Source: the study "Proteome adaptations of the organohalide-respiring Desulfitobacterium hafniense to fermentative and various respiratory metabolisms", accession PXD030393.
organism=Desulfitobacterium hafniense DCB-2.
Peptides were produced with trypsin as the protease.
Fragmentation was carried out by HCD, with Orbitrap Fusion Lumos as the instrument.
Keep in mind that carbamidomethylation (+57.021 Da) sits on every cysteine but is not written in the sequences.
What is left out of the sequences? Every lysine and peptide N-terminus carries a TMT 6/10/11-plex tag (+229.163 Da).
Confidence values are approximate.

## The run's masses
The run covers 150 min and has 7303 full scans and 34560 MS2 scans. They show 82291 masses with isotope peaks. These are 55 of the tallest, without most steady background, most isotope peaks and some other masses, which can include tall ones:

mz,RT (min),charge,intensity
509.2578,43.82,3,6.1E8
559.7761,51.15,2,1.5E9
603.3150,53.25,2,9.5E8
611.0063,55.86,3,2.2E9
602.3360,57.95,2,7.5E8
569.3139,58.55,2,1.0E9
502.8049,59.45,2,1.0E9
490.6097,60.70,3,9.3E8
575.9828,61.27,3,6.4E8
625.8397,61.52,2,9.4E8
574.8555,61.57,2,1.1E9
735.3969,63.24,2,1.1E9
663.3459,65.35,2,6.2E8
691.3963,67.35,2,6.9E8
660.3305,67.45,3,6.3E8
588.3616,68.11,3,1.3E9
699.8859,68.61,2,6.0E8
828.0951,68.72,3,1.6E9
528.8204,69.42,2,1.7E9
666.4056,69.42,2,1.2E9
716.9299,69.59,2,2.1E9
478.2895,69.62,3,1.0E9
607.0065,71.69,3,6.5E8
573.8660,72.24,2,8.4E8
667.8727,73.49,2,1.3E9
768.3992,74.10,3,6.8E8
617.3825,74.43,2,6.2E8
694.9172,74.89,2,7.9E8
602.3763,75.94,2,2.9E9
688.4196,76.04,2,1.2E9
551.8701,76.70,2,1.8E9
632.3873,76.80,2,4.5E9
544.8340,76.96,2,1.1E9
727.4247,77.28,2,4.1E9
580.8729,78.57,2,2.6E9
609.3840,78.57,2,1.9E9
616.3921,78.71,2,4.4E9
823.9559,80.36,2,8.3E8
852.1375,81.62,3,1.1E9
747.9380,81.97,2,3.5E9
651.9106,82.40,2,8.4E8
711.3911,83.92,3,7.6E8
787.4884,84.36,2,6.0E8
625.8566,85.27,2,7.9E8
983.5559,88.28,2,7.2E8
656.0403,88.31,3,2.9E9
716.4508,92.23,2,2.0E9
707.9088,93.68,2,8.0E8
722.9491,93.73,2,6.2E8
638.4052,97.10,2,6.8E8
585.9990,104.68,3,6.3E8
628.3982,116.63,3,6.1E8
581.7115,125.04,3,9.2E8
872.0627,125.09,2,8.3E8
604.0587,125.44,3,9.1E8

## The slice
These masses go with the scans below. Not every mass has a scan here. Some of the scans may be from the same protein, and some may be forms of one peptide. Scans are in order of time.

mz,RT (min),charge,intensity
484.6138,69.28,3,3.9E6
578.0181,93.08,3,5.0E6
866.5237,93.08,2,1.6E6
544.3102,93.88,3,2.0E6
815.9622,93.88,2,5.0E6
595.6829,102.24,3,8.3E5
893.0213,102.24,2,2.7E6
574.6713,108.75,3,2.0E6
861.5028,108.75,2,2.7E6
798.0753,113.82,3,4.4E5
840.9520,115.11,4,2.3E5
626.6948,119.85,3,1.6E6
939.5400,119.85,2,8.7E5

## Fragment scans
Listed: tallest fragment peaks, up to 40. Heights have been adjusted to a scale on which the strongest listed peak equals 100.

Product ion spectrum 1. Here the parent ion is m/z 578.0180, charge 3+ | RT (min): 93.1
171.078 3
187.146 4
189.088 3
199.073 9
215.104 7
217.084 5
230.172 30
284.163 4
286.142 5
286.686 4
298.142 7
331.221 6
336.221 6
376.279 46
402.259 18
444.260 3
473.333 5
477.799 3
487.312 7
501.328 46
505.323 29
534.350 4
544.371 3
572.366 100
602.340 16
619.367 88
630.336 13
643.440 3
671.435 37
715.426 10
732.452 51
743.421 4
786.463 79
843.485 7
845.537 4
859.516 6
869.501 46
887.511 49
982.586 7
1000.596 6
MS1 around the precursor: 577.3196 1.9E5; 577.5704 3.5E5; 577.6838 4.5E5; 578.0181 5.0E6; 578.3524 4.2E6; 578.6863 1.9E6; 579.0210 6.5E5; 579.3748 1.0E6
Leading candidate: TAVAVDTIINQ[Deamidated]K (99%)
Source protein: ATP synthase subunit alpha (atpA, B8FZ36)
Identified fragments: 572.366 [b4], 619.367 [y3], 786.463 [b6], 732.452 [y4], 887.511 [b7], 376.279 [y1], 869.501 [b7-H2O], 501.328 [b3], 671.435 [b5], 230.172 [whole tag], 505.323 [y2], 402.259 [b2], 602.340 [y3-NH3], 715.426 [y4-NH3], 199.073 [int. DT-H2O], 487.312 [y2-H2O], 215.104 [int. VD], 982.586 [b8-H2O], 331.221 [b1], 859.516 [a7], 1000.596 [b8], 473.333 [a3], 286.142 [int. AVD], 217.084 [int. DT], 845.537 [y5], 189.088 [int. DT-CO], 544.371 [a4], 643.440 [a5]

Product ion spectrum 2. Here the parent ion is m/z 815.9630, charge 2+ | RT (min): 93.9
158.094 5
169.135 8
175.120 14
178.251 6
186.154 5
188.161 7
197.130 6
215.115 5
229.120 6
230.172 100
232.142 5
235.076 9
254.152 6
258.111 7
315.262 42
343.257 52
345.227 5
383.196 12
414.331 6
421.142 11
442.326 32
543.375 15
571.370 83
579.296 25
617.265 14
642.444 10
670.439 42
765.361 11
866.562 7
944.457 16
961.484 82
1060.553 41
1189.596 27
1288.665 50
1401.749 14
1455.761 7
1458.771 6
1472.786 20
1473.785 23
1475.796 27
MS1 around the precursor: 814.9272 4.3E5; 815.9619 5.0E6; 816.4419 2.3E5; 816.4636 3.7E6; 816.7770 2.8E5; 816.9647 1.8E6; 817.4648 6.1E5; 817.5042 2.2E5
Leading candidate: IVEVPVGEAM[Dioxidation]IGR (85%); other (15%)
Source protein: ATP synthase subunit alpha (atpA, B8FZ36)
Identified fragments: 230.172 [whole tag], 571.370 [b3], 961.484 [y9], 343.257 [b1], 1288.665 [y12], 670.439 [b4], 315.262 [a1], 1060.553 [y10], 442.326 [b2], 1189.596 [y11], 579.296 [y5], 944.457 [y9-NH3], 543.375 [a3], 617.265 [int. PVGEAM[Dioxidation]], 175.120 [y1], 383.196 [int. PVGE], 421.142 [int. GEAM[Dioxidation]], 765.361 [y7], 642.444 [a4], 235.076 [int. AM[Dioxidation]], 169.135 [int. VP-CO], 866.562 [b6], 258.111 [int. GEA], 197.130 [int. VP], 229.120 [int. VE], 414.331 [a2], 254.152 [int. PVG], 158.094 [y1-NH3], 345.227 [y3], 232.142 [y2], 215.115 [y2-NH3]

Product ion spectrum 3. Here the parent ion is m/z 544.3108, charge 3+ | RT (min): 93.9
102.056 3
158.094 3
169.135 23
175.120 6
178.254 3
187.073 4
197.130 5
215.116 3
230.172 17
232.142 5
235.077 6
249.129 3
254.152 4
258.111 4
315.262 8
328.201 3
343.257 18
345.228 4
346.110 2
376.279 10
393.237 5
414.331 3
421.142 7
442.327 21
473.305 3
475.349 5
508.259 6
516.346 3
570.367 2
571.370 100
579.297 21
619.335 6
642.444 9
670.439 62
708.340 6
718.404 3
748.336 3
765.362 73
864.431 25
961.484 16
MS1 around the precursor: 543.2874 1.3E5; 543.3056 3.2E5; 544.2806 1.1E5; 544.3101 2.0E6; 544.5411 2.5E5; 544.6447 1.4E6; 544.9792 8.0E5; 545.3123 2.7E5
Same neutral mass as scan 2, in a different charge state and at about the same time. Shared peaks include that scan's b3, b4, y1, y2, y3, y5, y7 and y9.
Leading candidate: IVEVPVGEAM[Dioxidation]IGR (90%)
Source protein: ATP synthase subunit alpha (atpA, B8FZ36)
Identified fragments: 571.370 [b3], 765.362 [y7], 670.439 [b4], 864.431 [y8], 169.135 [int. VP-CO], 579.297 [y5], 442.327 [b2], 343.257 [b1], 230.172 [whole tag], 961.484 [y9], 642.444 [a4], 315.262 [a1], 421.142 [int. GEAM[Dioxidation]], 235.077 [int. AM[Dioxidation]], 708.340 [y6], 175.120 [y1], 508.259 [y4], 197.130 [int. VP], 232.142 [y2], 258.111 [int. GEA], 345.228 [y3], 254.152 [int. PVG], 187.073 [int. GE], 102.056 [imm E], 215.116 [y2-NH3], 328.201 [y3-NH3], 158.094 [y1-NH3], 414.331 [a2], 748.336 [y7-NH3]

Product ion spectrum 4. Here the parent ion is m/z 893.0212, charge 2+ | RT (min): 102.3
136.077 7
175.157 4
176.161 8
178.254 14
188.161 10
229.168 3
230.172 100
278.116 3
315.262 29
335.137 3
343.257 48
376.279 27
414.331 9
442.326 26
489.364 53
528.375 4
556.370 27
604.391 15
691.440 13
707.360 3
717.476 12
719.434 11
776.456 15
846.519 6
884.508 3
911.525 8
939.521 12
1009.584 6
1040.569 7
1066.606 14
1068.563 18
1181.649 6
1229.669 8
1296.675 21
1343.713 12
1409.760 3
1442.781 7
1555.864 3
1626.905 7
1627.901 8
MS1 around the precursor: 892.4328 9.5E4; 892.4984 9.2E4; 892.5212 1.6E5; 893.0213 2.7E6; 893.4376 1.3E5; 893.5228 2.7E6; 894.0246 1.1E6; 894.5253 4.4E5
Leading candidate: LVNYGYEIDLK (99%)
Source protein: Transcriptional regulator, Crp/Fnr family (Dhaf_2618, B8FVD5)
Identified fragments: 230.172 [whole tag], 489.364 [y2], 343.257 [b1], 315.262 [a1], 376.279 [y1], 556.370 [b3], 442.326 [b2], 1296.675 [b9], 1068.563 [b7], 604.391 [y3], 776.456 [b5], 1066.606 [y7], 691.440 [a4], 939.521 [b6], 717.476 [y4], 1343.713 [y9], 719.434 [b4], 414.331 [a2], 911.525 [a6], 1229.669 [y8], 136.077 [imm Y], 1442.781 [y10], 1040.569 [a7], 846.519 [y5], 1181.649 [b8], 1009.584 [y6], 528.375 [a3], 884.508 [p-NH3++], 335.137 [int. NYG], 1409.760 [b10], 278.116 [int. NY]

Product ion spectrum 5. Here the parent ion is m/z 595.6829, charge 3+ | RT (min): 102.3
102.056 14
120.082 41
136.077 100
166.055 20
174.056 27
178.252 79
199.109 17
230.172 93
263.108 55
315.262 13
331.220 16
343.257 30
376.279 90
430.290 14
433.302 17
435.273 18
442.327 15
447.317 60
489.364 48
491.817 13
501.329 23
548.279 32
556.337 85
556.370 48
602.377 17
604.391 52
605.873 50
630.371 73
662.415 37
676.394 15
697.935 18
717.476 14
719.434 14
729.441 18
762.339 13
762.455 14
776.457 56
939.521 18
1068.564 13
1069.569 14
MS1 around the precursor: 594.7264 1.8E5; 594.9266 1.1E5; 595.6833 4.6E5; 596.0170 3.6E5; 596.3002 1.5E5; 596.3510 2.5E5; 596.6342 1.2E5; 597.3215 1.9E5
The same neutral mass as scan 4, in a different charge state and at about the same time. Shared peaks include scan 4's b4, b5, b6, b7, y1, y2, y3 and y4.
Leading candidate: LVNYGYEIDLK (99%)
Source protein: Transcriptional regulator, Crp/Fnr family (Dhaf_2618, B8FVD5)
Identified fragments: 136.077 [imm Y], 230.172 [whole tag], 376.279 [y1], 776.457 [b5], 604.391 [y3], 556.370 [b3], 489.364 [y2], 343.257 [b1], 939.521 [b6], 442.327 [b2], 102.056 [imm E], 1069.569 [b7 isotope], 717.476 [y4], 719.434 [b4], 315.262 [a1], 1068.564 [b7]

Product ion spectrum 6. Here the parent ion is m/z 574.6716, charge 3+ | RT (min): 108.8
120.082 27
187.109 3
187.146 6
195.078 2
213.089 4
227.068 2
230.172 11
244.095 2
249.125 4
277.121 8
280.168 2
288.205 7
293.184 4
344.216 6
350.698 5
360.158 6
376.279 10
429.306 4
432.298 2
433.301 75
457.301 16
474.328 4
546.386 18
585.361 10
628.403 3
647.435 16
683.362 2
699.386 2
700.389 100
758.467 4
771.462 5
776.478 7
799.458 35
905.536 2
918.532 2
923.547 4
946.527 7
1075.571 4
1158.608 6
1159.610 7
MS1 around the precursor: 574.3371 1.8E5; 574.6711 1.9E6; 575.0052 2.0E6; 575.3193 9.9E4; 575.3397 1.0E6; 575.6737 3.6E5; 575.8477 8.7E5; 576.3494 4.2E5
Leading candidate: GGLQDVFETIGK (99%)
Source protein: Stage 0 sporulation protein A homolog (Dhaf_0198, B8FZI3)
Identified fragments: 700.389 [b5], 433.301 [y2], 799.458 [b6], 120.082 [imm F], 546.386 [y3], 457.301 [b3], 647.435 [y4], 230.172 [whole tag], 585.361 [b4], 376.279 [y1], 277.121 [int. FE], 1159.610 [b9-H2O isotope], 946.527 [b7], 776.478 [y5], 344.216 [b2], 1158.608 [b9-H2O], 771.462 [a6], 923.547 [y6], 758.467 [y5-H2O], 1075.571 [b8], 249.125 [int. FE-CO], 429.306 [a3], 244.095 [int. QD], 918.532 [a7], 905.536 [y6-H2O], 683.362 [b5-NH3]

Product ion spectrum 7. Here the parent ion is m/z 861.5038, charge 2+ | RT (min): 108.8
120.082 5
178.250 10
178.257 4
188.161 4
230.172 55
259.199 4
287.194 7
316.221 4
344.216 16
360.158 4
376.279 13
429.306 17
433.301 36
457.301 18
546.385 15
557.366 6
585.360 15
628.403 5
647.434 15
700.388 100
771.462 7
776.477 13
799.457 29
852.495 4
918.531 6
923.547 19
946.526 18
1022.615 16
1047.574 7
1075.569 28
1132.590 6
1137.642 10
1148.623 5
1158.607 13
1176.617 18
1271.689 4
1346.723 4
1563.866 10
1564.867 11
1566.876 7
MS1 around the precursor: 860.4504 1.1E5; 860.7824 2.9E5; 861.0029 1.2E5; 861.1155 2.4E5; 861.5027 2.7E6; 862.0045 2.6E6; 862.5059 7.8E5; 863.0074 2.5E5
Same neutral mass as scan 6, in a different charge state and at about the same time. Shared peaks include scan 6's b7, b8, y1, y2, y3, y4, y5 and y6.
Leading candidate: GGLQDVFETIGK (99%)
Source protein: Stage 0 sporulation protein A homolog (Dhaf_0198, B8FZI3)
Identified fragments: 700.388 [b5], 230.172 [whole tag], 433.301 [y2], 799.457 [b6], 1075.569 [b8], 923.547 [y6], 946.526 [b7], 457.301 [b3], 1176.617 [b9], 429.306 [a3], 344.216 [b2], 1022.615 [y7], 585.360 [b4], 647.434 [y4], 546.385 [y3], 376.279 [y1], 776.477 [y5], 1158.607 [b9-H2O], 1137.642 [y8], 1047.574 [a8], 287.194 [b1], 771.462 [a6], 557.366 [a4], 918.531 [a7], 120.082 [imm F], 1148.623 [a9], 316.221 [a2], 1271.689 [b10-H2O], 259.199 [a1], 852.495 [p-H2O++], 1346.723 [b11]

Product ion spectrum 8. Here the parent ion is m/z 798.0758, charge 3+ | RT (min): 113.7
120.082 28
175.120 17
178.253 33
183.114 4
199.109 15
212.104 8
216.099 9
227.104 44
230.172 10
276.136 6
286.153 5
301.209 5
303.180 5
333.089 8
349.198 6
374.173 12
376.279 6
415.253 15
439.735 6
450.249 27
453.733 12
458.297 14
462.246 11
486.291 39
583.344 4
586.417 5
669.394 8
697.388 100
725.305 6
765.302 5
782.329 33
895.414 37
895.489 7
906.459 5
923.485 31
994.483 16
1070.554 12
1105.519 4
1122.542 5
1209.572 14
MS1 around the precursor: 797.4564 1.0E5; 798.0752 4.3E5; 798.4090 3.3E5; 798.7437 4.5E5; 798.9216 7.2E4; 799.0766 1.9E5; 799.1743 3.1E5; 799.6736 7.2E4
Leading candidate: ANAPNPEFLSQVLGCDFQR (99%)
Source protein: DUF4317 family protein (Dhaf_2494, B8FUA8)
Identified fragments: 697.388 [b5], 227.104 [int. PE], 486.291 [b3], 895.414 [y7], 782.329 [y6], 923.485 [b7], 120.082 [imm F], 450.249 [y3], 175.120 [y1], 994.483 [y8], 199.109 [int. PE-CO], 415.253 [b2], 1209.572 [y10], 458.297 [a3], 374.173 [int. PEF], 1070.554 [b8], 230.172 [whole tag], 216.099 [int. SQ], 212.104 [int. PN], 333.089 [int. GCD], 669.394 [a5], 895.489 [a7], 725.305 [y5], 276.136 [int. FQ], 286.153 [y2-NH3], 765.302 [y6-NH3], 1122.542 [y9], 301.209 [b1], 303.180 [y2], 906.459 [b7-NH3], 583.344 [b4], 1105.519 [y9-NH3]

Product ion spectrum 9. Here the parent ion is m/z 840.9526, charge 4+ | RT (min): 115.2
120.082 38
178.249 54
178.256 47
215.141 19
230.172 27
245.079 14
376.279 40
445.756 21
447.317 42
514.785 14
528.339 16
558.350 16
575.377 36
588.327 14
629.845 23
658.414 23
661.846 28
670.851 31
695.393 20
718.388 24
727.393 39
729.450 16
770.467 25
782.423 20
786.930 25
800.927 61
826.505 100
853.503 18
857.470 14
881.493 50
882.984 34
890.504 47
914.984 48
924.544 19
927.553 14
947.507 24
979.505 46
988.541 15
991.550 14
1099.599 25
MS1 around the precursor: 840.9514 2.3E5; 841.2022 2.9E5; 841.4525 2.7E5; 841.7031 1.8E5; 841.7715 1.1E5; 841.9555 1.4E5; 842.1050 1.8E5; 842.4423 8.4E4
Leading candidate: QGLLEM[Oxidation]AHGGTLFLDELGELTPAM[Oxidation]QAK (99%)
Source protein: Stage 0 sporulation protein A homolog (Dhaf_0198, B8FZI3)
Identified fragments: 826.505 [y6-CH4SO], 800.927 [b13++], 914.984 [b15++], 890.504 [y6], 979.505 [b16++], 447.317 [y2], 376.279 [y1], 727.393 [b12++], 120.082 [imm F], 575.377 [y3], 670.851 [b11++], 661.846 [b11-H2O++], 230.172 [whole tag], 770.467 [b5], 718.388 [b12-H2O++], 658.414 [y4-CH4SO], 445.756 [y6++], 215.141 [int. TL], 924.544 [b7-CH4SO], 853.503 [b6-CH4SO], 558.350 [y3-NH3], 729.450 [y5-CH4SO], 528.339 [b3], 988.541 [b7], 857.470 [b14++], 991.550 [y7], 927.553 [y7-CH4SO], 245.079 [int. DE]

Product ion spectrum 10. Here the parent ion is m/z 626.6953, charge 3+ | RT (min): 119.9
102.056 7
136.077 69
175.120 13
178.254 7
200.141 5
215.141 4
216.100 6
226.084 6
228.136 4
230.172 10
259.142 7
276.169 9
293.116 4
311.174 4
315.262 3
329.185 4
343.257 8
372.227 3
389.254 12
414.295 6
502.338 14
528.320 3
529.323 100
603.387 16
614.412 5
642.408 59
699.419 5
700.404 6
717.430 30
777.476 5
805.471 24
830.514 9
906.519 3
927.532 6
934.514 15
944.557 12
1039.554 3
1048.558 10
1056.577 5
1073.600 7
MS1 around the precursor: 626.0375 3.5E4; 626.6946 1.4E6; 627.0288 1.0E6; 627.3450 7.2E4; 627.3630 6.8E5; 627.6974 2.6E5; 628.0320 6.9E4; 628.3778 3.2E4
Leading candidate: IADIYENLNTLITR (99%)
Source protein: DUF4317 family protein (Dhaf_2494, B8FUA8)
Identified fragments: 529.323 [b3], 136.077 [imm Y], 642.408 [b4], 717.430 [y6], 805.471 [b5], 603.387 [y5], 934.514 [b6], 502.338 [y4], 175.120 [y1], 389.254 [y3], 944.557 [y8], 230.172 [whole tag], 1048.558 [b7], 276.169 [y2], 830.514 [y7], 343.257 [b1], 259.142 [y2-NH3], 102.056 [imm E], 1073.600 [y9], 414.295 [b2], 700.404 [y6-NH3], 216.100 [int. NT], 927.532 [y8-NH3], 777.476 [a5], 614.412 [a4], 1056.577 [y9-NH3], 200.141 [int. NL-CO], 699.419 [y6-H2O], 293.116 [int. YE], 228.136 [int. NL], 329.185 [int. LNT], 311.174 [int. LNT-H2O], 215.141 [int. TL], 315.262 [a1], 906.519 [a6], 372.227 [y3-NH3]

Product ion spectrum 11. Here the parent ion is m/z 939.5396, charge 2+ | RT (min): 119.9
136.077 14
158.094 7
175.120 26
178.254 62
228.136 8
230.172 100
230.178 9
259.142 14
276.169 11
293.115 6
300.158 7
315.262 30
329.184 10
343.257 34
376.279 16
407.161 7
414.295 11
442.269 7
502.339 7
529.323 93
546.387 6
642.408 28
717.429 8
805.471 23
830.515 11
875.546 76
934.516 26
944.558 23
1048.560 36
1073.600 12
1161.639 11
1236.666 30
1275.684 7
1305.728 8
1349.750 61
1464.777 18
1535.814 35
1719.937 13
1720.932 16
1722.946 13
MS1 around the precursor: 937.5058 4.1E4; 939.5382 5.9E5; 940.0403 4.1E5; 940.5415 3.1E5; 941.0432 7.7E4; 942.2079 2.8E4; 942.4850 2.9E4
Same neutral mass as scan 10, in a different charge state and at about the same time. The peaks in common include that scan's b7, y1, y2, y4, y6, y7, y8 and y9.
Leading candidate: IADIYENLNTLITR (99%)
Source protein: DUF4317 family protein (Dhaf_2494, B8FUA8)
Identified fragments: 230.172 [whole tag], 529.323 [b3], 1349.750 [y11], 1048.560 [b7], 1535.814 [y13], 343.257 [b1], 315.262 [a1], 1236.666 [y10], 642.408 [b4], 175.120 [y1], 934.516 [b6], 944.558 [y8], 805.471 [b5], 1464.777 [y12], 259.142 [y2-NH3], 136.077 [imm Y], 1073.600 [y9], 414.295 [b2], 830.515 [y7], 1161.639 [b8], 276.169 [y2], 329.184 [int. LNT], 717.429 [y6], 228.136 [int. NL], 442.269 [int. LNTL], 502.339 [y4], 158.094 [y1-NH3], 407.161 [int. YEN], 300.158 [int. ADI], 1275.684 [b9], 293.115 [int. YE]

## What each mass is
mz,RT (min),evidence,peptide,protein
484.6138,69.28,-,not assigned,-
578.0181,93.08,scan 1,TAVAVDTIINQ[Deamidated]K,atpA
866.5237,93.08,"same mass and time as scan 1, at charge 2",TAVAVDTIINQ[Deamidated]K,atpA
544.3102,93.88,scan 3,IVEVPVGEAM[Dioxidation]IGR,atpA
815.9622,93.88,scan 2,IVEVPVGEAM[Dioxidation]IGR,atpA
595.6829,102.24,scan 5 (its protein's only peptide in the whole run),LVNYGYEIDLK,"Transcriptional regulator, Crp/Fnr family (B8FVD5) (rests on one peptide)"
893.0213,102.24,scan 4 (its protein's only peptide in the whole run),LVNYGYEIDLK,"Transcriptional regulator, Crp/Fnr family (B8FVD5) (rests on one peptide)"
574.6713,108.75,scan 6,GGLQDVFETIGK,Stage 0 sporulation protein A homolog (B8FZI3)
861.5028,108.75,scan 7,GGLQDVFETIGK,Stage 0 sporulation protein A homolog (B8FZI3)
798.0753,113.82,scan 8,ANAPNPEFLSQVLGCDFQR,DUF4317 family protein (B8FUA8)
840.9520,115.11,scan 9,QGLLEM[Oxidation]AHGGTLFLDELGELTPAM[Oxidation]QAK,Stage 0 sporulation protein A homolog (B8FZI3)
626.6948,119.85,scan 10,IADIYENLNTLITR,DUF4317 family protein (B8FUA8)
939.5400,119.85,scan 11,IADIYENLNTLITR,DUF4317 family protein (B8FUA8)

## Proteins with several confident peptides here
- Scans 1, 2 and 3: 2 peptides of ATP synthase subunit alpha (atpA, B8FZ36). These scans cover residues 94-106 and 176-187 of its 502 residues.
- Scans 6, 7 and 9: 2 peptides of Stage 0 sporulation protein A homolog (Dhaf_0198, B8FZI3). These scans cover residues 150-161 and 230-256 of its 461 residues.
- Scans 8, 10 and 11: 2 peptides of DUF4317 family protein (Dhaf_2494, B8FUA8). These scans cover residues 219-237 and 263-276 of its 387 residues.